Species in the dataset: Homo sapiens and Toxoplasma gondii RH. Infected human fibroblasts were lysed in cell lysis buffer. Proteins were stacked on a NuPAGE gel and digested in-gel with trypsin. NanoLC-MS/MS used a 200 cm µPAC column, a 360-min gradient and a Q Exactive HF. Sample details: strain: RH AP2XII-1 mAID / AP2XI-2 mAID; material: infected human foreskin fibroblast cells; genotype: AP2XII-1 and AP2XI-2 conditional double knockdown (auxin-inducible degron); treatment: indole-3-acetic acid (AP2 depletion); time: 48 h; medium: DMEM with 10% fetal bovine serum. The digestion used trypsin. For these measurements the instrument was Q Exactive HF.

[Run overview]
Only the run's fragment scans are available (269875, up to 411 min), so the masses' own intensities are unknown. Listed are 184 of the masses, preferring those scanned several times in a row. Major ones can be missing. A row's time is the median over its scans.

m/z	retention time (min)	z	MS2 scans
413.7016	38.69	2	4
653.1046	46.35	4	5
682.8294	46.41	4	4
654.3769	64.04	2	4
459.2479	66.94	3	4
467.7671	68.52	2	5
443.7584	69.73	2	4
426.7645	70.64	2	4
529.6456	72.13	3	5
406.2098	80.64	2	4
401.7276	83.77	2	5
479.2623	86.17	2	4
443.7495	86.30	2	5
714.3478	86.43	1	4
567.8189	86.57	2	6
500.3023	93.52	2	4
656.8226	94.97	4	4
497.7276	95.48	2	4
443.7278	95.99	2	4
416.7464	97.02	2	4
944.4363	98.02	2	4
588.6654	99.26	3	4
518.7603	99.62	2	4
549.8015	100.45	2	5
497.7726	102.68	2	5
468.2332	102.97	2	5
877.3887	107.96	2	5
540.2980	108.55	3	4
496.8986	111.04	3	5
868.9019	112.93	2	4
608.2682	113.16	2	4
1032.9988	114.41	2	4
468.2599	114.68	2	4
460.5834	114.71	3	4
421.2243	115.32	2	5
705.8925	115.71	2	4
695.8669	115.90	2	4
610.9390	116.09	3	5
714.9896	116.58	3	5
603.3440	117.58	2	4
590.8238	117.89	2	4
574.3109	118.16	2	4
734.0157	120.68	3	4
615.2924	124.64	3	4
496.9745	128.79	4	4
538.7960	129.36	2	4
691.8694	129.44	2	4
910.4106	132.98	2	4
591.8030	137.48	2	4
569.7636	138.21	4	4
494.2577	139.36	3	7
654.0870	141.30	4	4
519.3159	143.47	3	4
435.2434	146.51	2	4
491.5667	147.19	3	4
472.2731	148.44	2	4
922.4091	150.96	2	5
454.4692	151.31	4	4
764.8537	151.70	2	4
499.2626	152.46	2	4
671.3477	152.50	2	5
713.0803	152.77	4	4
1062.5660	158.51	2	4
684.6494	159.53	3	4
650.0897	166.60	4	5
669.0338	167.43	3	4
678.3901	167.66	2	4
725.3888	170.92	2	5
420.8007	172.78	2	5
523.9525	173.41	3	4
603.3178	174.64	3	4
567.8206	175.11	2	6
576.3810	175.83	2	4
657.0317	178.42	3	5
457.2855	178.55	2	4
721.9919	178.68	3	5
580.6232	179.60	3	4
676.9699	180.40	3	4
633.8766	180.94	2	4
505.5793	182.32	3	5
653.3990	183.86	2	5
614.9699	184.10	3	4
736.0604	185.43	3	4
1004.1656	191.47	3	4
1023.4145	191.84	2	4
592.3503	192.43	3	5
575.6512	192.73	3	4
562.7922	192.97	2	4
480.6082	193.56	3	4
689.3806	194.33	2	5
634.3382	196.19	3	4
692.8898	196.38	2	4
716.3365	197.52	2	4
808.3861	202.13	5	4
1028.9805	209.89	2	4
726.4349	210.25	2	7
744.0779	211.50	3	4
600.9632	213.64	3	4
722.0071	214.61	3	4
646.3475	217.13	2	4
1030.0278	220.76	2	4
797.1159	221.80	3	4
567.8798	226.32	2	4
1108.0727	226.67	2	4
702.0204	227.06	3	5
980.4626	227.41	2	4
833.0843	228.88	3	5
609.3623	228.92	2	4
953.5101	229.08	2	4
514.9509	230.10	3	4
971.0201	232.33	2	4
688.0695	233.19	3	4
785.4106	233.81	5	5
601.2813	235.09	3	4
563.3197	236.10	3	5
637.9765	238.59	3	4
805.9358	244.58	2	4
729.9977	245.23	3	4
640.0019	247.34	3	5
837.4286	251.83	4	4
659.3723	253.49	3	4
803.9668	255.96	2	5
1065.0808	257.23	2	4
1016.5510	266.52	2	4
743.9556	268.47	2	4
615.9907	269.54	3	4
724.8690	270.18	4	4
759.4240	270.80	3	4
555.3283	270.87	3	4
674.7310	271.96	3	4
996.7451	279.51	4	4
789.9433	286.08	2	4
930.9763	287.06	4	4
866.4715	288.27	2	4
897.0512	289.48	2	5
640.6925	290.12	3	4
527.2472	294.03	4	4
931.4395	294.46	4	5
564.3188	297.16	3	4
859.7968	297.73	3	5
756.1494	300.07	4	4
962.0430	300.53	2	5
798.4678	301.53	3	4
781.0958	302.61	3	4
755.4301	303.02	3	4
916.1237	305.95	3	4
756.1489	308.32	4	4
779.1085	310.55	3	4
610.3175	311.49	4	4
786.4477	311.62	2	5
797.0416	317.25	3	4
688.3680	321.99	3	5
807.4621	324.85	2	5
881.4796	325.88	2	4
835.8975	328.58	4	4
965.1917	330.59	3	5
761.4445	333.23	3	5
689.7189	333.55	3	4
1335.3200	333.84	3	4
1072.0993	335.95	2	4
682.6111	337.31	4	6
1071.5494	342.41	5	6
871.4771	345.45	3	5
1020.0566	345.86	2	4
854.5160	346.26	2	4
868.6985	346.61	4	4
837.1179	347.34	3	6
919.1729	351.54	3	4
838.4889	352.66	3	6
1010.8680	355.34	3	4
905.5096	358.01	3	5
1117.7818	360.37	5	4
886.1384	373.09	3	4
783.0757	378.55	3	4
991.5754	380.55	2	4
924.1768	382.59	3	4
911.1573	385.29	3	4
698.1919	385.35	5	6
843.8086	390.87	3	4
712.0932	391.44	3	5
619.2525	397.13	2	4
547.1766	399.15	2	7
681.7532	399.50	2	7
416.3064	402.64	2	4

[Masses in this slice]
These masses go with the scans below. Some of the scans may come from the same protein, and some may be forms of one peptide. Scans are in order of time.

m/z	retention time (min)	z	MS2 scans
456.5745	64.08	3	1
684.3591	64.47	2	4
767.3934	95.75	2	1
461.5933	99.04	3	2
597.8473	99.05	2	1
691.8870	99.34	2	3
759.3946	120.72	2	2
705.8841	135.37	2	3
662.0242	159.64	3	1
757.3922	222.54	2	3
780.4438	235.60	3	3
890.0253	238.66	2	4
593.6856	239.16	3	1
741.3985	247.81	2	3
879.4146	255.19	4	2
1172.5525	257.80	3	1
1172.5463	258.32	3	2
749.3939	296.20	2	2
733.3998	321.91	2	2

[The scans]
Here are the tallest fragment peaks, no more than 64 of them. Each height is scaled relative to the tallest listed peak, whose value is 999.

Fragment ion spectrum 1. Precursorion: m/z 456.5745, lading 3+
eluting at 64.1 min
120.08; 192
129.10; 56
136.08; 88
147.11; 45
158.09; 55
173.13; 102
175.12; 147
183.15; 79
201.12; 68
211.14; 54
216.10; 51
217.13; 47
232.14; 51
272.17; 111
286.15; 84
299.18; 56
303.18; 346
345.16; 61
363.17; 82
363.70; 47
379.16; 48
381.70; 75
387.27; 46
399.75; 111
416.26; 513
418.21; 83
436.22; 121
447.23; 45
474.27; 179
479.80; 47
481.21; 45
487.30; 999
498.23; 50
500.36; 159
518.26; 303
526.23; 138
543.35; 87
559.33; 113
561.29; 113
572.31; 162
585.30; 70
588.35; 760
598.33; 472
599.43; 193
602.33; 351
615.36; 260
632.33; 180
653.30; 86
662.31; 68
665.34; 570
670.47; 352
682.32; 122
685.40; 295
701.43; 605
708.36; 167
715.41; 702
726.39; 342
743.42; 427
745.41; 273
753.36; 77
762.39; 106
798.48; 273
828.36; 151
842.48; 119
What each peak is:
- 175.12: y1
- 232.14: y2
- 303.18: y3
- 416.26: y4
- 487.30: y5
- 615.36: y6
- 743.42: y8
- 842.48: y9
- 363.17: b3
- 526.23: b4
- 682.32: b6
- 753.36: b7
- 158.09: y1-NH3
- 286.15: y3-NH3
- 598.33: y6-NH3
- 726.39: y8-NH3
- 363.70: y8-NH3^2+
- 345.16: b3-H2O
- 498.23: a4
- 379.16: int SQY
- 120.08: immonium F
- 136.08: immonium Y
Putative peptide: FSQYVGAQAIAGR, very high
Protein: Small ribosomal subunit protein uS2 (Q8MPF7, Toxoplasma gondii)

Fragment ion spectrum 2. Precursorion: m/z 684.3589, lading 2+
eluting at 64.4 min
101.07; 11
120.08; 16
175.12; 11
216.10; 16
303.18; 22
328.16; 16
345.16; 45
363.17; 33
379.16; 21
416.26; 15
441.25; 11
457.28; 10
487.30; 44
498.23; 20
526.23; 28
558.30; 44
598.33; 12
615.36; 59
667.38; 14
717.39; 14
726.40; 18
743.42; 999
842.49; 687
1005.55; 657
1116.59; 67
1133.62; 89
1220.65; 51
Same neutral mass as scan 1, in a different charge state and at about the same time. Shared peaks include scan 1's b4, y1, y3, y4, y5, y6, y8 and y9.
What each peak is:
- 175.12: y1
- 303.18: y3
- 416.26: y4
- 487.30: y5
- 615.36: y6
- 743.42: y8
- 842.49: y9
- 1005.55: y10
- 1133.62: y11
- 1220.65: y12
- 363.17: b3
- 526.23: b4
- 598.33: y6-NH3
- 726.40: y8-NH3
- 1116.59: y11-NH3
- 345.16: b3-H2O
- 498.23: a4
- 216.10: int SQ
- 328.16: int GAQA
- 379.16: int SQY
- 101.07: immonium Q
- 120.08: immonium F
Putative peptide: FSQYVGAQAIAGR, very high
Protein: Small ribosomal subunit protein uS2 (Q8MPF7, Toxoplasma gondii)

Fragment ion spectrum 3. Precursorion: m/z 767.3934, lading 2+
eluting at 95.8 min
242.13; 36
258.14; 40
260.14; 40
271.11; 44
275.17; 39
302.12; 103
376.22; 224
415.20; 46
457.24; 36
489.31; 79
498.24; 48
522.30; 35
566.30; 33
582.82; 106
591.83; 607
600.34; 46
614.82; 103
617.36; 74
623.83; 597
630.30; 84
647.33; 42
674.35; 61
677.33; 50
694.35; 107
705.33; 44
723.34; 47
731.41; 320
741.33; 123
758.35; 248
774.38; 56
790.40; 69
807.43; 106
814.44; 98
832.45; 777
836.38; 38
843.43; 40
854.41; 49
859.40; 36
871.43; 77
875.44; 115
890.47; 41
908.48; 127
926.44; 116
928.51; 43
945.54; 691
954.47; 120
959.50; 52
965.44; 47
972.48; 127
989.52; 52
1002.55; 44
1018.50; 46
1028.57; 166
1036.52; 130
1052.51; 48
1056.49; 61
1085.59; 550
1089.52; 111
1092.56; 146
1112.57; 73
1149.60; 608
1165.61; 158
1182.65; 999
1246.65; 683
What each peak is:
- 275.17: y2
- 376.22: y3
- 489.31: y4
- 617.36: y5
- 731.41: y6
- 832.45: y7
- 945.54: y8
- 1149.60: y10
- 1246.65: y11
- 623.83: y11^2+
- 674.35: y12^2+
- 258.14: y2-NH3
- 600.34: y5-NH3
- 814.44: y7-H2O
- 928.51: y8-NH3
- 1028.57: y9-CH4SO
- 1085.59: y10-CH4SO
- 566.30: y10-H2O^2+
- 1182.65: y11-CH4SO
- 591.83: y11-CH4SO^2+
- 614.82: y11-H2O^2+
- 260.14: a2
- 302.12: int PGM(ox)
- 415.20: int PGM(ox)L
- 457.24: int LTNQ
- 630.30: int PGM(ox)LTN
Putative peptide: WTPGM(ox)LTNQITQK, very high
Protein: Small ribosomal subunit protein uS2 (Q8MPF7, Toxoplasma gondii)

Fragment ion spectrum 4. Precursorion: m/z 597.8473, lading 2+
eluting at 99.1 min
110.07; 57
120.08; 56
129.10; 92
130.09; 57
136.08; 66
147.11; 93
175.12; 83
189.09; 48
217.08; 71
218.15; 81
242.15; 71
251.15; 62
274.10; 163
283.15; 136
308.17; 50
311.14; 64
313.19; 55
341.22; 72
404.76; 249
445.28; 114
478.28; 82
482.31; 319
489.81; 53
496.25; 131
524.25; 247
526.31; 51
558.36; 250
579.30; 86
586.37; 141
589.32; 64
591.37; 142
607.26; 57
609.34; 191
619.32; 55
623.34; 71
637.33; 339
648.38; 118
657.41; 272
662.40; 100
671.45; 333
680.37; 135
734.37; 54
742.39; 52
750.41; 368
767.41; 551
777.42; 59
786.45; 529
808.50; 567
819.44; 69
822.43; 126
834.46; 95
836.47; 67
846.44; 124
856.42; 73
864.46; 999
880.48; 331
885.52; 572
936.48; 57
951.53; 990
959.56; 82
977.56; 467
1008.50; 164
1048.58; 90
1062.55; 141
What each peak is:
- 147.11: y1
- 218.15: y2
- 445.28: y4
- 558.36: y5
- 671.45: y6
- 808.50: y7
- 404.76: y7^2+
- 489.81: y9^2+
- 217.08: b2
- 274.10: b3
- 524.25: b5
- 637.33: b6
- 750.41: b7
- 864.46: b8
- 1048.58: b10
- 129.10: y1-H2O
- 130.09: y1-NH3
- 619.32: b6-H2O
- 189.09: a2
- 496.25: a5
- 836.47: a8
- 308.17: int GIH
- 341.22: int LIN
- 478.28: int HLIN
- 110.07: immonium H
Putative peptide: SEGIHLINLAK, very high
Protein: Small ribosomal subunit protein uS2 (Q8MPF7, Toxoplasma gondii)

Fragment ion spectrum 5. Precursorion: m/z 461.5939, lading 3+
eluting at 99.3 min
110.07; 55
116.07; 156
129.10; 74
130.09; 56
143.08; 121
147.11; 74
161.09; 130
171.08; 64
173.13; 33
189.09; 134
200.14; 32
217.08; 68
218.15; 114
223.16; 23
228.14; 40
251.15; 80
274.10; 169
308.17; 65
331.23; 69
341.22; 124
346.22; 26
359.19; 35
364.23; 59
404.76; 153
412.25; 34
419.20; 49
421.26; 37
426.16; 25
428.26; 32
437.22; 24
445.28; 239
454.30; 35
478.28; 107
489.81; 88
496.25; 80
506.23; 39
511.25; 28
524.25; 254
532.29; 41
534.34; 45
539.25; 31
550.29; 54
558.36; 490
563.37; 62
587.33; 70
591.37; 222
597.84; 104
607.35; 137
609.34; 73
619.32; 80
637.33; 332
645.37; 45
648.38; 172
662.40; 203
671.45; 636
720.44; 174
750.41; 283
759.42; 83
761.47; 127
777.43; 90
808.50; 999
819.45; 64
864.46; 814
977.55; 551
Compared with scan 4, this peptide measures about 188.08 Da heavier. Recurring here: scan 4's y1, y2, y4, y5, y6, y7, y7^2+ and y9^2+.
What each peak is:
- 147.11: y1
- 218.15: y2
- 331.23: y3
- 445.28: y4
- 558.36: y5
- 671.45: y6
- 808.50: y7
- 404.76: y7^2+
- 489.81: y9^2+
- 597.84: y11^2+
- 189.09: b2
- 129.10: y1-H2O
- 130.09: y1-NH3
- 200.14: y2-H2O
- 428.26: y4-NH3
- 171.08: b2-H2O
- 161.09: a2
- 274.10: int SEG
- 308.17: int GIH
- 341.22: int LIN
- 364.23: int IHL
- 412.25: int INLA
- 421.26: int GIHL
- 437.22: int EGIH
- 454.30: int LINL
- 478.28: int HLIN
- 110.07: immonium H
Putative peptide: STSEGIHLINLAK, very high
Protein: Small ribosomal subunit protein uS2 (Q8MPF7, Toxoplasma gondii)

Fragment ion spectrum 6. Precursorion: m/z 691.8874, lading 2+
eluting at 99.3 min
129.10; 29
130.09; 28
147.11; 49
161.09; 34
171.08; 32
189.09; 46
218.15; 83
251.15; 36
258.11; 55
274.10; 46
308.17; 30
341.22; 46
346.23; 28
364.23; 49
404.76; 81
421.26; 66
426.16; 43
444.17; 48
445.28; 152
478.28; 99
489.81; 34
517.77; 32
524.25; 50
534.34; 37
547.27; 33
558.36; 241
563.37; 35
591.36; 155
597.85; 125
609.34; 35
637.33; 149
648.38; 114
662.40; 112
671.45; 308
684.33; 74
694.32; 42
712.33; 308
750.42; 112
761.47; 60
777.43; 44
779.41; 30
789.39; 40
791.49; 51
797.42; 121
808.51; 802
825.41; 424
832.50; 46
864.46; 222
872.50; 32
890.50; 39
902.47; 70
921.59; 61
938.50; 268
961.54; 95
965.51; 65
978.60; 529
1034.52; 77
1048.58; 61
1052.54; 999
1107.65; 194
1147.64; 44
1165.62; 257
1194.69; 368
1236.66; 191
Same neutral mass as scan 5, in a different charge state and at about the same time. The peaks in common include scan 5's y2, y4, y5, y6, y7, y7^2+, y9^2+ and y11^2+.
What each peak is:
- 147.11: y1
- 218.15: y2
- 445.28: y4
- 558.36: y5
- 671.45: y6
- 808.51: y7
- 404.76: y7^2+
- 921.59: y8
- 489.81: y9^2+
- 1107.65: y10
- 1194.69: y11
- 597.85: y11^2+
- 189.09: b2
- 712.33: b7
- 825.41: b8
- 938.50: b9
- 1052.54: b10
- 1165.62: b11
- 1236.66: b12
- 129.10: y1-H2O
- 130.09: y1-NH3
- 171.08: b2-H2O
- 258.11: b3-H2O
- 444.17: b5-H2O
- 694.32: b7-H2O
- 1034.52: b10-H2O
- 517.77: b10-H2O^2+
- 161.09: a2
- 684.33: a7
- 797.42: a8
- 251.15: int IH
- 274.10: int SEG
- 308.17: int GIH
- 341.22: int LIN
- 364.23: int IHL
- 421.26: int GIHL
- 478.28: int HLIN
Putative peptide: STSEGIHLINLAK, very high
Protein: Small ribosomal subunit protein uS2 (Q8MPF7, Toxoplasma gondii)

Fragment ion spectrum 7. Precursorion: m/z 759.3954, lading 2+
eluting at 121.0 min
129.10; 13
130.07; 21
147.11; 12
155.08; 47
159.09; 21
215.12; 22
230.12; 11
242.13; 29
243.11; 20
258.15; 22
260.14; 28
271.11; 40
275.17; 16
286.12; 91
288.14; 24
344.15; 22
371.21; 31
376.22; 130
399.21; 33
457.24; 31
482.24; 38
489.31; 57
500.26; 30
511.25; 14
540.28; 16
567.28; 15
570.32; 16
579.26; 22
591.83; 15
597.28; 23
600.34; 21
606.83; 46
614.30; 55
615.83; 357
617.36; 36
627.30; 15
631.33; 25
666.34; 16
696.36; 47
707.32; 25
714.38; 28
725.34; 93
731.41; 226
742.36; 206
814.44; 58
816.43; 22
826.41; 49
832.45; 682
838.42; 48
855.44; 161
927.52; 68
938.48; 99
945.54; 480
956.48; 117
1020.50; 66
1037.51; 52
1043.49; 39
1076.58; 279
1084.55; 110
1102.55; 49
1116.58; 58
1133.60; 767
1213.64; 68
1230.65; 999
Relative to scan 3, this peptide measures about 16.00 Da lighter. Shared peaks include scan 3's y2, y3, y4, y5, y6, y7 and y8. Moved by the same mass, divided by the ion's charge: scan 3's y10 to 1133.60, y11 to 1230.65, y11^2+ to 615.83.
What each peak is:
- 147.11: y1
- 275.17: y2
- 376.22: y3
- 489.31: y4
- 617.36: y5
- 731.41: y6
- 832.45: y7
- 945.54: y8
- 1076.58: y9
- 1133.60: y10
- 1230.65: y11
- 615.83: y11^2+
- 288.14: b2
- 129.10: y1-H2O
- 600.34: y5-NH3
- 714.38: y6-NH3
- 814.44: y7-H2O
- 927.52: y8-H2O
- 1116.58: y10-NH3
- 1213.64: y11-NH3
- 606.83: y11-H2O^2+
- 260.14: a2
- 155.08: int PG
- 230.12: int TQ
- 243.11: int NQ
- 286.12: int PGM
- 344.15: int TNQ
- 399.21: int PGML
- 457.24: int LTNQ
- 500.26: int PGMLT
- 614.30: int PGMLTN
- 159.09: immonium W
Putative peptide: WTPGMLTNQITQK, very high
Protein: Small ribosomal subunit protein uS2 (Q8MPF7, Toxoplasma gondii)

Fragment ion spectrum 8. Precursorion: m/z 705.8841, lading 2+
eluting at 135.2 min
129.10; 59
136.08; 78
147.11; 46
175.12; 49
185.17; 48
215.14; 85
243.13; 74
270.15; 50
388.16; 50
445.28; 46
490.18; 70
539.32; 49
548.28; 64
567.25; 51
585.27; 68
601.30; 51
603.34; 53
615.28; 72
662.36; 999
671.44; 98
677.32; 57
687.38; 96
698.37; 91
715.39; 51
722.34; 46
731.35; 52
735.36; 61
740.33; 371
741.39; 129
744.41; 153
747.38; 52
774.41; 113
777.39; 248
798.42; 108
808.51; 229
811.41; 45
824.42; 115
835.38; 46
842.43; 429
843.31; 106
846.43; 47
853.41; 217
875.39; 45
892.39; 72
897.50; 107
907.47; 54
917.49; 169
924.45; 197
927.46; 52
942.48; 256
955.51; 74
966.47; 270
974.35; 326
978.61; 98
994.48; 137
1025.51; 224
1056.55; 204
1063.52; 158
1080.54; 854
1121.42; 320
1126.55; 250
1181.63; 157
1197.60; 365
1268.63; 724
What each peak is:
- 147.11: y1
- 445.28: y4
- 671.44: y6
- 808.51: y7
- 978.61: y9
- 662.36: y12^2+
- 490.18: b5
- 740.33: b7
- 853.41: b8
- 966.47: b9
- 1080.54: b10
- 129.10: y1-H2O
- 603.34: y11-NH3^2+
- 835.38: b8-H2O
- 1063.52: b10-NH3
Putative peptide: STS(fo)EGIHLINLAK, low; or (fo)-STSEGIHLINLAK, very low; or S(fo)TSEGIHLINLAK, very low
Protein: Small ribosomal subunit protein uS2 (Q8MPF7, Toxoplasma gondii)

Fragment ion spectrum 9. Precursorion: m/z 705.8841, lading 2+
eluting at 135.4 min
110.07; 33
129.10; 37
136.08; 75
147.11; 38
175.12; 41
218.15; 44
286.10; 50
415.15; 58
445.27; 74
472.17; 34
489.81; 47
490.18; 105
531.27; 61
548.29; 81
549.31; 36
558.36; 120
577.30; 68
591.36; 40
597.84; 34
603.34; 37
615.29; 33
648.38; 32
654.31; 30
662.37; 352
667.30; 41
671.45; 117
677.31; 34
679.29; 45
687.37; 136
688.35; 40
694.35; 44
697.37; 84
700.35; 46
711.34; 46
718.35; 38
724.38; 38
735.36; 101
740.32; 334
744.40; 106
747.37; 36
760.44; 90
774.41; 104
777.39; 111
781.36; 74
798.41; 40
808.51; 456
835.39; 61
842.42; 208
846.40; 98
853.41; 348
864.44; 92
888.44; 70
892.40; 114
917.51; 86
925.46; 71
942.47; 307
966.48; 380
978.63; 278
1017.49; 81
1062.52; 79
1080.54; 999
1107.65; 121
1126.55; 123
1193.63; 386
Compared with scan 6, the neutral mass is about 27.99 Da heavier. Shared peaks include scan 6's y2, y4, y5, y6, y7, y9^2+, y10 and y11^2+. Shifted by that mass: that scan's b7 to 740.32, b8 to 853.41, b9 to 966.48, b10 to 1080.54, b11 to 1193.63.
What each peak is:
- 147.11: y1
- 218.15: y2
- 445.27: y4
- 558.36: y5
- 671.45: y6
- 808.51: y7
- 978.63: y9
- 489.81: y9^2+
- 1107.65: y10
- 597.84: y11^2+
- 648.38: y12^2+
- 490.18: b5
- 740.32: b7
- 853.41: b8
- 966.48: b9
- 1080.54: b10
- 1193.63: b11
- 129.10: y1-H2O
- 286.10: b3-H2O
- 415.15: b4-H2O
- 472.17: b5-H2O
- 835.39: b8-H2O
- 1062.52: b10-H2O
- 697.37: precursor-NH3^2+
- 110.07: immonium H
Putative peptide: (fo)-STSEGIHLINLAK, moderate; or S(fo)TSEGIHLINLAK, very low
Protein: Small ribosomal subunit protein uS2 (Q8MPF7, Toxoplasma gondii)

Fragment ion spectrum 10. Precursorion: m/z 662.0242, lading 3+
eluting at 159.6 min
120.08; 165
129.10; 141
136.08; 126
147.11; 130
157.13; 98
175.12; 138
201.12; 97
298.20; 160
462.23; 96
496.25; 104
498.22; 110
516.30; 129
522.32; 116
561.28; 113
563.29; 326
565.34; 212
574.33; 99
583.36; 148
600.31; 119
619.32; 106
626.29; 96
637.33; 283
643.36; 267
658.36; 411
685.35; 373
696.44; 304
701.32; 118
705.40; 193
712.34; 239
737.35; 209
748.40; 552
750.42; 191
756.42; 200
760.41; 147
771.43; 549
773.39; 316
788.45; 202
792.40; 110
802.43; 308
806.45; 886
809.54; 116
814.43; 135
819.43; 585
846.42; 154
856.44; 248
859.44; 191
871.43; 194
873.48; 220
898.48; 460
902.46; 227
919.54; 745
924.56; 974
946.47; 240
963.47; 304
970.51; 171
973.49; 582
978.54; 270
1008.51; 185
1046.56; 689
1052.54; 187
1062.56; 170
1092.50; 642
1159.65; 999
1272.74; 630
Relative to scan 6, this peptide measures about 601.29 Da heavier. Shared peaks include scan 6's b10 and y1. Shifted by that mass, divided by the ion's charge: scan 6's y2 to 819.43 (y6 here), y4 to 1046.56 (y8 here), y5 to 1159.65 (y9 here), y6 to 1272.74 (y10 here), y7^2+ to 705.40 (y11^2+ here).
What each peak is:
- 147.11: y1
- 462.23: y3
- 563.29: y4
- 748.40: y5
- 819.43: y6
- 1046.56: y8
- 1159.65: y9
- 1272.74: y10
- 705.40: y11^2+
- 898.48: y15^2+
- 1052.54: b10
- 129.10: y1-H2O
Putative peptide: STSEGIHLINLAK(cam)TWEK, high
Protein: Small ribosomal subunit protein uS2 (Q8MPF7, Toxoplasma gondii)

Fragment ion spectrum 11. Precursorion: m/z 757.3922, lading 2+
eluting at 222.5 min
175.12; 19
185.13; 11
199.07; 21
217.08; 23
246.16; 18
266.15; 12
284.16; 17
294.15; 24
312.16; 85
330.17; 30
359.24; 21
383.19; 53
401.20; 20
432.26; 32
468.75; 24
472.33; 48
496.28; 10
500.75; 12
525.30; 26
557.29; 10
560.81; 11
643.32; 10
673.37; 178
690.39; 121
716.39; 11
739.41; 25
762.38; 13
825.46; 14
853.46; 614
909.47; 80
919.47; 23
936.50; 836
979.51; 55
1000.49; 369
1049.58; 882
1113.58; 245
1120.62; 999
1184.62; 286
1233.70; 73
What each peak is:
- 175.12: y1
- 246.16: y2
- 359.24: y3
- 472.33: y4
- 690.39: y5
- 853.46: y6
- 1000.49: y7
- 500.75: y7^2+
- 1113.58: y8
- 557.29: y8^2+
- 1184.62: y9
- 217.08: b2
- 330.17: b3
- 401.20: b4
- 673.37: y5-NH3
- 936.50: y7-CH4SO
- 468.75: y7-CH4SO^2+
- 1049.58: y8-CH4SO
- 525.30: y8-CH4SO^2+
- 1120.62: y9-CH4SO
- 1233.70: y10-CH4SO
- 199.07: b2-H2O
- 312.16: b3-H2O
- 383.19: b4-H2O
- 496.28: b5-H2O
- 643.32: b6-H2O
- 185.13: int IA
Putative peptide: ESIALM(ox)YW(diox)LLAR, high
Protein: Small ribosomal subunit protein uS2 (Q8MPF7, Toxoplasma gondii)

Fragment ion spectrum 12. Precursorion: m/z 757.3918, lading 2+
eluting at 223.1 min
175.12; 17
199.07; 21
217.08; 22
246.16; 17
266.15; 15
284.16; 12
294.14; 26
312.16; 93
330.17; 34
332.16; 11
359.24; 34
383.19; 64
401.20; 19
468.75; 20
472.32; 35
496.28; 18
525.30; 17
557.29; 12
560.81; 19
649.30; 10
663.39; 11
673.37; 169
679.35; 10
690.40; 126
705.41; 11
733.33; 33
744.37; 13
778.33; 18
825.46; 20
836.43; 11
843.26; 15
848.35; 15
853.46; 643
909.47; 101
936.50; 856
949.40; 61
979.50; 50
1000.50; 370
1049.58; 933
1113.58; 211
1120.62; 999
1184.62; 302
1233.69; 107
The same precursor as scan 11. The peaks in common include scan 11's y3, y4, y5, y6, y7, y8, y8^2+ and y9.
What each peak is:
- 175.12: y1
- 246.16: y2
- 359.24: y3
- 472.32: y4
- 690.40: y5
- 853.46: y6
- 1000.50: y7
- 1113.58: y8
- 557.29: y8^2+
- 1184.62: y9
- 217.08: b2
- 330.17: b3
- 401.20: b4
- 673.37: y5-NH3
- 836.43: y6-NH3
- 936.50: y7-CH4SO
- 1049.58: y8-CH4SO
- 525.30: y8-CH4SO^2+
- 1120.62: y9-CH4SO
- 1233.69: y10-CH4SO
- 199.07: b2-H2O
- 312.16: b3-H2O
- 383.19: b4-H2O
- 496.28: b5-H2O
- 332.16: int ALM(ox)
Putative peptide: ESIALM(ox)YW(diox)LLAR, high
Protein: Small ribosomal subunit protein uS2 (Q8MPF7, Toxoplasma gondii)

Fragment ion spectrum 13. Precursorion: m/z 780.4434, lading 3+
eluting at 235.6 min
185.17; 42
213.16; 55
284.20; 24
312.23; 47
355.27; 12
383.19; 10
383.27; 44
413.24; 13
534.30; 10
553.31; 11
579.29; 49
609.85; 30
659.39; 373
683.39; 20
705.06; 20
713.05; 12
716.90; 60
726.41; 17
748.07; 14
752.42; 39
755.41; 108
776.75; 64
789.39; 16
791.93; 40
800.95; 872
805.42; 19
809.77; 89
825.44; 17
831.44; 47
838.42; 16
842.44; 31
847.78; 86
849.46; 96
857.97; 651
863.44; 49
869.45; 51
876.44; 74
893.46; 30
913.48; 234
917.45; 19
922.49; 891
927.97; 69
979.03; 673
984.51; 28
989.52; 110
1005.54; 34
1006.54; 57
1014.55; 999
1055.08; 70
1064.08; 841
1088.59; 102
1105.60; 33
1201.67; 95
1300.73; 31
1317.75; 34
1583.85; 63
What each peak is:
- 579.29: y5
- 893.46: y8
- 1006.54: y9
- 1105.60: y10
- 553.31: y10^2+
- 609.85: y11^2+
- 1317.75: y12
- 659.39: y12^2+
- 716.90: y13^2+
- 752.42: y14^2+
- 800.95: y15^2+
- 857.97: y16^2+
- 922.49: y17^2+
- 979.03: y18^2+
- 1014.55: y19^2+
- 1064.08: y20^2+
- 213.16: b2
- 312.23: b3
- 383.27: b4
- 876.44: y8-NH3
- 989.52: y9-NH3
- 1088.59: y10-NH3
- 1201.67: y11-NH3
- 1300.73: y12-NH3
- 1583.85: y15-NH3
- 791.93: y15-H2O^2+
- 849.46: y16-NH3^2+
- 913.48: y17-H2O^2+
- 1055.08: y20-H2O^2+
- 185.17: a2
- 355.27: a4
- 284.20: int IVA
- 383.19: int PADV
- 413.24: int VAIE
Putative peptide: VIVAIENPADVLVISARPYGSR, very high
Protein: Small ribosomal subunit protein uS2 (Q8MPF7, Toxoplasma gondii)

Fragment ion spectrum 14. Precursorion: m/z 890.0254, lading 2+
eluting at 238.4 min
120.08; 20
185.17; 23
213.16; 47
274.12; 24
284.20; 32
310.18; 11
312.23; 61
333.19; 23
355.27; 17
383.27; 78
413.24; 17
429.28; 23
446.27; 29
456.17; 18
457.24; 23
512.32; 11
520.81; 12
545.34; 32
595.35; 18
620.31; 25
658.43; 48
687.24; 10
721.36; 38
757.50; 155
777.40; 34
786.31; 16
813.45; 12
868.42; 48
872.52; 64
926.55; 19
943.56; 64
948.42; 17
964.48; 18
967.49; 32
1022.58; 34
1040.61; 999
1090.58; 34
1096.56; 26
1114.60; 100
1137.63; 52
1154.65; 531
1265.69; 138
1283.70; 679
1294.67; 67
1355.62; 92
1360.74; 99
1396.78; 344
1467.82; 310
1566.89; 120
Against scan 13, this peptide measures about 560.27 Da lighter. Recurring here: that scan's b2, b3 and b4. Moved by the same mass, divided by the ion's charge: that scan's y8 to 333.19 (y3 here), y9 to 446.27 (y4 here), y10 to 545.34 (y5 here), y12 to 757.50 (y7 here), y15^2+ to 520.81 (y10^2+ here).
What each peak is:
- 333.19: y3
- 446.27: y4
- 545.34: y5
- 658.43: y6
- 757.50: y7
- 872.52: y8
- 943.56: y9
- 1040.61: y10
- 520.81: y10^2+
- 1154.65: y11
- 1283.70: y12
- 1396.78: y13
- 1467.82: y14
- 1566.89: y15
- 213.16: b2
- 312.23: b3
- 383.27: b4
- 1137.63: y11-NH3
- 1265.69: y12-H2O
- 185.17: a2
- 355.27: a4
- 284.20: int IVA
- 413.24: int VAIE
- 595.35: int PADVLV
Putative peptide: VIVAIENPADVLVISAR, very high
Protein: Small ribosomal subunit protein uS2 (Q8MPF7, Toxoplasma gondii)

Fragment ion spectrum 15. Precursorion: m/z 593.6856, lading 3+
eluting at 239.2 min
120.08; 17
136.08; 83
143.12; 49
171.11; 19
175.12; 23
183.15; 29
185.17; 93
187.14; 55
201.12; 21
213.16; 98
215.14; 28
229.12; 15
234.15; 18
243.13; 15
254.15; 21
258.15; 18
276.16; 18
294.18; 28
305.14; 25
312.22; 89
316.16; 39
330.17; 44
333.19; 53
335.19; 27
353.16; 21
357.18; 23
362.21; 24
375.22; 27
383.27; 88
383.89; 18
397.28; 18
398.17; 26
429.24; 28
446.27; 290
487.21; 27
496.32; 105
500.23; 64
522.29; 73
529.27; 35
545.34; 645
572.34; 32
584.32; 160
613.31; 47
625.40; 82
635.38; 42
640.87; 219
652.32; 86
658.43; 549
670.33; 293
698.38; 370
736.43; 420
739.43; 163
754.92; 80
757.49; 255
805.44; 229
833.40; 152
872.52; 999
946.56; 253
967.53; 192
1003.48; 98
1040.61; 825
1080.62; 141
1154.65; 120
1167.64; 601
The same neutral mass as scan 14, at another charge. Recurring here: scan 14's y3, y4, y5, y6, y7, y8, y10 and y11.
What each peak is:
- 175.12: y1
- 333.19: y3
- 446.27: y4
- 545.34: y5
- 658.43: y6
- 757.49: y7
- 872.52: y8
- 1040.61: y10
- 1154.65: y11
- 213.16: b2
- 383.27: b4
- 625.40: b6
- 739.43: b7
- 316.16: y3-NH3
- 185.17: a2
- 143.12: int VA-CO
- 171.11: int VA
- 201.12: int IS
- 215.14: int IE-CO
- 243.13: int IE
- 357.18: int IEN
- 397.28: int IVAI
- 398.17: int NPAD
Putative peptide: VIVAIENPADVLVISAR, very high
Protein: Small ribosomal subunit protein uS2 (Q8MPF7, Toxoplasma gondii)

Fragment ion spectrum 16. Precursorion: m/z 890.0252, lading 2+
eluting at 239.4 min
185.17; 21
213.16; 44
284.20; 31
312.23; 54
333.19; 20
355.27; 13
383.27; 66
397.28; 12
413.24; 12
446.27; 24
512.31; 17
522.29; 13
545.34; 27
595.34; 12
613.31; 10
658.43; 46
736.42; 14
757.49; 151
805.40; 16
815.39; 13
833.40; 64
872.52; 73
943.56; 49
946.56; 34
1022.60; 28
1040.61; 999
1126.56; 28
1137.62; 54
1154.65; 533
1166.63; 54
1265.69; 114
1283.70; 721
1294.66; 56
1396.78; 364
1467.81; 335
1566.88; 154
Same precursor as scan 14. Shared peaks include that scan's y8, y9, y10, y11, y12, y13, y14 and y15.
What each peak is:
- 333.19: y3
- 446.27: y4
- 545.34: y5
- 658.43: y6
- 757.49: y7
- 872.52: y8
- 943.56: y9
- 1040.61: y10
- 1154.65: y11
- 1283.70: y12
- 1396.78: y13
- 1467.81: y14
- 1566.88: y15
- 213.16: b2
- 312.23: b3
- 383.27: b4
- 1022.60: y10-H2O
- 1137.62: y11-NH3
- 1265.69: y12-H2O
- 185.17: a2
- 355.27: a4
- 284.20: int IVA
- 397.28: int IVAI
- 413.24: int VAIE
- 595.34: int PADVLV
Putative peptide: VIVAIENPADVLVISAR, very high
Protein: Small ribosomal subunit protein uS2 (Q8MPF7, Toxoplasma gondii)

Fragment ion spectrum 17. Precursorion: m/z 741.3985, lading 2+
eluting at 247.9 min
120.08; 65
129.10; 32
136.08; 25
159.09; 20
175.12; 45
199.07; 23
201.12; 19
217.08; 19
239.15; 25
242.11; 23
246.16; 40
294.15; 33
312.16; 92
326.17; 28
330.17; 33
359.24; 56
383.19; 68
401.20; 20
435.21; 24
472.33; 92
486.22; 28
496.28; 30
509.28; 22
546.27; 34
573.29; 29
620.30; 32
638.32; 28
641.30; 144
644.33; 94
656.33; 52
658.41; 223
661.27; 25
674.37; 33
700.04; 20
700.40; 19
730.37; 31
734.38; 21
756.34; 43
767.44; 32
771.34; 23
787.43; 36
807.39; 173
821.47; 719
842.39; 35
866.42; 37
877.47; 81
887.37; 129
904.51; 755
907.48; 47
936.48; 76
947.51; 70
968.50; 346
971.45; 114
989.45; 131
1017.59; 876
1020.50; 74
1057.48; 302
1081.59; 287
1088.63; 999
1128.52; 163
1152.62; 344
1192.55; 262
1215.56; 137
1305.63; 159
Compared with scan 12, the neutral mass is about 31.99 Da lighter. Shared peaks include that scan's b2, b3, b4, y1, y2, y3 and y4. Moved by the same mass: that scan's y5 to 658.41, y6 to 821.47, y7 to 968.50, y8 to 1081.59, y9 to 1152.62.
What each peak is:
- 175.12: y1
- 246.16: y2
- 359.24: y3
- 472.33: y4
- 658.41: y5
- 821.47: y6
- 968.50: y7
- 1081.59: y8
- 1152.62: y9
- 217.08: b2
- 330.17: b3
- 401.20: b4
- 904.51: y7-CH4SO
- 1017.59: y8-CH4SO
- 1088.63: y9-CH4SO
- 199.07: b2-H2O
- 312.16: b3-H2O
- 383.19: b4-H2O
- 496.28: b5-H2O
- 136.08: immonium Y
- 159.09: immonium W
Putative peptide: ESIALM(ox)YWLLAR, very high
Protein: Small ribosomal subunit protein uS2 (Q8MPF7, Toxoplasma gondii)

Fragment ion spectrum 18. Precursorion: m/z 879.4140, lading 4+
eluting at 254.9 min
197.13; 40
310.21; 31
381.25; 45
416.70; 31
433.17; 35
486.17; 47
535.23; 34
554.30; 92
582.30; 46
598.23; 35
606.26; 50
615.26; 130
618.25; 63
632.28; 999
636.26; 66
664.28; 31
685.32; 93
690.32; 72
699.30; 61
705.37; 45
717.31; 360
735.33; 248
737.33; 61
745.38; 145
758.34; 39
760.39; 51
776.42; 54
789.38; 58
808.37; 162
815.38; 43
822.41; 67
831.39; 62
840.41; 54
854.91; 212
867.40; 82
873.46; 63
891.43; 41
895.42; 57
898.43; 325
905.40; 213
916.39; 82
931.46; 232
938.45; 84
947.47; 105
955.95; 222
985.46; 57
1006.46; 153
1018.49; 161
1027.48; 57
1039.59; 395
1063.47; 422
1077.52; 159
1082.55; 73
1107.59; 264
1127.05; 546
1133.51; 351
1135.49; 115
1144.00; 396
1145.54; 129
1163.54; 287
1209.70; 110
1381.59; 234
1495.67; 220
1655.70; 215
What each peak is:
- 535.23: y4
- 632.28: y5
- 905.40: y7
- 1018.49: y8
- 1133.51: y9
- 685.32: y11^2+
- 854.91: y14^2+
- 898.43: y15^2+
- 955.95: y16^2+
- 1006.46: y17^2+
- 1144.00: y19^2+
- 636.26: b6
- 735.33: b7
- 931.46: b9
- 615.26: y5-NH3
- 1135.49: y19-NH3^2+
- 433.17: b4-H2O
- 618.25: b6-H2O
- 717.31: b7-H2O
- 197.13: int VP
- 310.21: int PVI
- 381.25: int PVIA
Putative peptide: ESAYANVPVIALC(cam)DTDSPLEHVDIC(cam)IPC(cam)NNK, high
Protein: Small ribosomal subunit protein uS2 (Q8MPF7, Toxoplasma gondii)

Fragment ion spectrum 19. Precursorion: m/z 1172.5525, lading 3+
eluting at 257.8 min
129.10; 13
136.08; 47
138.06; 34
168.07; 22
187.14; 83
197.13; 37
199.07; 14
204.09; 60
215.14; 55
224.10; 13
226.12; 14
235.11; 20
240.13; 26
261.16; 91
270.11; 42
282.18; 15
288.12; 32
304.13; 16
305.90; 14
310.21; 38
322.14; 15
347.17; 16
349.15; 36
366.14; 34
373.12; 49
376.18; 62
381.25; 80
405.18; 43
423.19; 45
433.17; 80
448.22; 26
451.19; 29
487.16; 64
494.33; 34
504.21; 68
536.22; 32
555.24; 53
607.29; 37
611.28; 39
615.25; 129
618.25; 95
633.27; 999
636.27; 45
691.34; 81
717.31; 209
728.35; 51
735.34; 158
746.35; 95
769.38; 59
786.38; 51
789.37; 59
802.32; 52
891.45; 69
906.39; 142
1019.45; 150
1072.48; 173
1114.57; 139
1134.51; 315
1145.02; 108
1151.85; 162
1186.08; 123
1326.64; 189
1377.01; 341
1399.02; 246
Relative to scan 18, this peptide measures about 1.01 Da heavier. Recurring here: scan 18's b6 and b7. Shifted by that mass: that scan's y9 to 1134.51.
What each peak is:
- 261.16: y2
- 376.18: y3
- 536.22: y4
- 633.27: y5
- 746.35: y6
- 906.39: y7
- 1019.45: y8
- 1134.51: y9
- 288.12: b3
- 451.19: b4
- 636.27: b6
- 735.34: b7
- 129.10: y1-H2O
- 199.07: b2-H2O
- 270.11: b3-H2O
- 433.17: b4-H2O
- 504.21: b5-H2O
- 618.25: b6-H2O
- 717.31: b7-H2O
- 423.19: a4
- 197.13: int VP
- 235.11: int AY
- 310.21: int PVI
- 322.14: int SAY
- 349.15: int YAN
- 373.12: int PC(cam)N(deam)
- 381.25: int PVIA
- 448.22: int YANV
- 487.16: int PC(cam)N(deam)N
- 136.08: immonium Y
Putative peptide: ESAYANVPVIALC(cam)DTDSPLEHVDIC(cam)IPC(cam)N(deam)NK, high; or ESAYANVPVIALC(cam)DTDSPLEHVDIC(cam)IPC(cam)NN(deam)K, very low
Protein: Small ribosomal subunit protein uS2 (Q8MPF7, Toxoplasma gondii)

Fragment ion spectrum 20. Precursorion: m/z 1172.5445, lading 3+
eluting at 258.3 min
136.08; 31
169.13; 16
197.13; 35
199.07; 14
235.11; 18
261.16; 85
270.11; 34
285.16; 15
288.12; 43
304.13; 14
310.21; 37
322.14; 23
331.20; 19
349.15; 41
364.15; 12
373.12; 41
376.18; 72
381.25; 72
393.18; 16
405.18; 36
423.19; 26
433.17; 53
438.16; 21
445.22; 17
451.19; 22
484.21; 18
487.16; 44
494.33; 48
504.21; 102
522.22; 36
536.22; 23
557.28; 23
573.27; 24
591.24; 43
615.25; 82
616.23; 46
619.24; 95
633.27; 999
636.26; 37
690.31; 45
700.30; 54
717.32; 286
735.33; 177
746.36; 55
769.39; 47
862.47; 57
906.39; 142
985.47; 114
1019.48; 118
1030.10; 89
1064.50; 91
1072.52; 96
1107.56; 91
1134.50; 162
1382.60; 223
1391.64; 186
The same precursor as scan 19. Shared peaks include that scan's b7, y2, y3, y4, y5, y6, y7 and y9.
What each peak is:
- 261.16: y2
- 376.18: y3
- 536.22: y4
- 633.27: y5
- 746.36: y6
- 906.39: y7
- 1019.48: y8
- 1134.50: y9
- 288.12: b3
- 451.19: b4
- 522.22: b5
- 636.26: b6
- 735.33: b7
- 616.23: y5-NH3
- 199.07: b2-H2O
- 270.11: b3-H2O
- 433.17: b4-H2O
- 504.21: b5-H2O
- 619.24: b6-NH3
- 717.32: b7-H2O
- 423.19: a4
- 169.13: int VP-CO
- 197.13: int VP
- 235.11: int AY
- 285.16: int ANV
- 304.13: int SAY-H2O
- 310.21: int PVI
- 322.14: int SAY
- 349.15: int YAN
- 373.12: int PC(cam)N(deam)
- 381.25: int PVIA
- 393.18: int SAYA
- 487.16: int PC(cam)N(deam)N
- 494.33: int PVIAL
- 136.08: immonium Y
Putative peptide: ESAYANVPVIALC(cam)DTDSPLEHVDIC(cam)IPC(cam)N(deam)NK, high; or ESAYANVPVIALC(cam)DTDSPLEHVDIC(cam)IPC(cam)NN(deam)K, very low
Protein: Small ribosomal subunit protein uS2 (Q8MPF7, Toxoplasma gondii)

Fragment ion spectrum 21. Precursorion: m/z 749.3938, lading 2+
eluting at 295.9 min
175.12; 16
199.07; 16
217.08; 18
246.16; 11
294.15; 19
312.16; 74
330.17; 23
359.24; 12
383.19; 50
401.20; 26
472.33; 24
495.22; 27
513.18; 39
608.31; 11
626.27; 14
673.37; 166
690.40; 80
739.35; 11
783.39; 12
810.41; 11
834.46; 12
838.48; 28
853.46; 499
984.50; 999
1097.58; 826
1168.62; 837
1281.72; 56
Relative to scan 12, this peptide measures about 16.00 Da lighter. The peaks in common include scan 12's b3, b4, y1, y2, y3, y4, y5 and y6. Shifted by that mass: that scan's y7 to 984.50, y8 to 1097.58, y9 to 1168.62.
What each peak is:
- 175.12: y1
- 246.16: y2
- 359.24: y3
- 472.33: y4
- 690.40: y5
- 853.46: y6
- 984.50: y7
- 1097.58: y8
- 1168.62: y9
- 1281.72: y10
- 217.08: b2
- 330.17: b3
- 401.20: b4
- 673.37: y5-NH3
- 199.07: b2-H2O
- 312.16: b3-H2O
- 383.19: b4-H2O
- 495.22: int YW(diox)L
- 513.18: int MYW(diox)
- 608.31: int YW(diox)LL
- 626.27: int LMYW(diox)
Putative peptide: ESIALMYW(diox)LLAR, high
Protein: Small ribosomal subunit protein uS2 (Q8MPF7, Toxoplasma gondii)

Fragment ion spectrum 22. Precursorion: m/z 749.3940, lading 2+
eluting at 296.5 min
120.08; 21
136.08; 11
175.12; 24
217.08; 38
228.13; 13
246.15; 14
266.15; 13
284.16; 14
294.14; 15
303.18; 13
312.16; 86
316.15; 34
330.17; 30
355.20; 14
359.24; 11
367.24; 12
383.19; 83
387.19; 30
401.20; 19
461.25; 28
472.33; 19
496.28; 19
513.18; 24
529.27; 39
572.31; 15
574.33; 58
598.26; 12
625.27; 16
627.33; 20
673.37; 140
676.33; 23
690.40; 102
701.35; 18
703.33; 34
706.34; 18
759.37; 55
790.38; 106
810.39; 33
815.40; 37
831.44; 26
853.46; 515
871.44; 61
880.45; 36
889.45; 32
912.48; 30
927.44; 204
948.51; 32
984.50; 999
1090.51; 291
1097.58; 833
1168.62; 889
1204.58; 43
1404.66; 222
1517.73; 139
Same precursor as scan 21. Recurring here: scan 21's y2, y3, y4, y5, y6, y7, y8 and y9.
What each peak is:
- 175.12: y1
- 246.15: y2
- 359.24: y3
- 472.33: y4
- 690.40: y5
- 853.46: y6
- 984.50: y7
- 1097.58: y8
- 1168.62: y9
- 217.08: b2
- 330.17: b3
- 401.20: b4
- 673.37: y5-NH3
- 312.16: b3-H2O
- 383.19: b4-H2O
- 496.28: b5-H2O
- 790.38: b7-H2O
- 513.18: int MYW(diox)
- 136.08: immonium Y
Putative peptide: ESIALMYW(diox)LLAR, high
Protein: Small ribosomal subunit protein uS2 (Q8MPF7, Toxoplasma gondii)

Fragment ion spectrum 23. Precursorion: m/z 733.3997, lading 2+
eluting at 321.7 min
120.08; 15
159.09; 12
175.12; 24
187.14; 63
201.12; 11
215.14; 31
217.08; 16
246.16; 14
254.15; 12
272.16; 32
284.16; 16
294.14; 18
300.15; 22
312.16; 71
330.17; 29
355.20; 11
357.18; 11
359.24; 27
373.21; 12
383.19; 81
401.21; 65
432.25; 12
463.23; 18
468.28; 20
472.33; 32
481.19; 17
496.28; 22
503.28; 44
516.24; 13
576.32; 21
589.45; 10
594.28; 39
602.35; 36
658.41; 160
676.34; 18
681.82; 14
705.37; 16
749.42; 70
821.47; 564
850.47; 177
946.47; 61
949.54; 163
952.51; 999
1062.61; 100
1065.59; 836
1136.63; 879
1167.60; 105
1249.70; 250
Relative to scan 17, the neutral mass is about 16.00 Da lighter. Recurring here: that scan's b3, b4, y1, y2, y3, y4, y5 and y6. Shifted by that mass: scan 17's y7 to 952.51, y8 to 1065.59, y9 to 1136.63.
What each peak is:
- 175.12: y1
- 246.16: y2
- 359.24: y3
- 472.33: y4
- 658.41: y5
- 821.47: y6
- 952.51: y7
- 1065.59: y8
- 1136.63: y9
- 217.08: b2
- 330.17: b3
- 401.21: b4
- 312.16: b3-H2O
- 383.19: b4-H2O
- 496.28: b5-H2O
- 373.21: a4
- 201.12: int SI
- 463.23: int YWL
- 481.19: int MYW
- 576.32: int YWLL
- 594.28: int LMYW
Putative peptide: ESIALMYWLLAR, very high
Protein: Small ribosomal subunit protein uS2 (Q8MPF7, Toxoplasma gondii)
Looks chimeric with: TLGEIVTFVADAVK (2+), giving b2 215.14, b3 272.16, y4 432.25, y5 503.28, y6 602.35, y7 749.42, y8 850.47, y9 949.54

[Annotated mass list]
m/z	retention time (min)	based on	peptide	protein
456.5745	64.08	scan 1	FSQYVGAQAIAGR	Small ribosomal subunit protein uS2 (Q8MPF7)
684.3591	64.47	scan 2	FSQYVGAQAIAGR	Small ribosomal subunit protein uS2 (Q8MPF7)
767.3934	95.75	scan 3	WTPGM(ox)LTNQITQK	Small ribosomal subunit protein uS2 (Q8MPF7)
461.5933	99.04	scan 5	STSEGIHLINLAK	Small ribosomal subunit protein uS2 (Q8MPF7)
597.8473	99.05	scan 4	SEGIHLINLAK	Small ribosomal subunit protein uS2 (Q8MPF7)
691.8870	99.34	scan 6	STSEGIHLINLAK	Small ribosomal subunit protein uS2 (Q8MPF7)
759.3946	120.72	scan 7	WTPGMLTNQITQK	Small ribosomal subunit protein uS2 (Q8MPF7)
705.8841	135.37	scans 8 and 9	(fo)-STSEGIHLINLAK (site uncertain)	Small ribosomal subunit protein uS2 (Q8MPF7)
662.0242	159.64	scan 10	STSEGIHLINLAK(cam)TWEK	Small ribosomal subunit protein uS2 (Q8MPF7)
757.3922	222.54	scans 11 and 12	ESIALM(ox)YW(diox)LLAR	Small ribosomal subunit protein uS2 (Q8MPF7)
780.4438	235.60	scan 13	VIVAIENPADVLVISARPYGSR	Small ribosomal subunit protein uS2 (Q8MPF7)
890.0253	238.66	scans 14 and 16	VIVAIENPADVLVISAR	Small ribosomal subunit protein uS2 (Q8MPF7)
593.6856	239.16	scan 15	VIVAIENPADVLVISAR	Small ribosomal subunit protein uS2 (Q8MPF7)
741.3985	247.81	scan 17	ESIALM(ox)YWLLAR	Small ribosomal subunit protein uS2 (Q8MPF7)
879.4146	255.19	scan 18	ESAYANVPVIALC(cam)DTDSPLEHVDIC(cam)IPC(cam)NNK	Small ribosomal subunit protein uS2 (Q8MPF7)
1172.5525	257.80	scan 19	ESAYANVPVIALC(cam)DTDSPLEHVDIC(cam)IPC(cam)N(deam)NK (site uncertain)	Small ribosomal subunit protein uS2 (Q8MPF7)
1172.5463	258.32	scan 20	ESAYANVPVIALC(cam)DTDSPLEHVDIC(cam)IPC(cam)N(deam)NK (site uncertain)	Small ribosomal subunit protein uS2 (Q8MPF7)
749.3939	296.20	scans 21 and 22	ESIALMYW(diox)LLAR	Small ribosomal subunit protein uS2 (Q8MPF7)
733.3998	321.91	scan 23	ESIALMYWLLAR	Small ribosomal subunit protein uS2 (Q8MPF7)

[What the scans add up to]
- Scans 1, 2, 3, 4, 5, 6, 7, 8, 9, 10, 11, 12, 13, 14, 15, 16, 17, 18, 19, 20, 21, 22 and 23: 9 peptides of Small ribosomal subunit protein uS2 (Q8MPF7, Toxoplasma gondii). These scans cover residues 42-58, 65-86, 91-116, 137-167 and 170-181 of its 287 residues.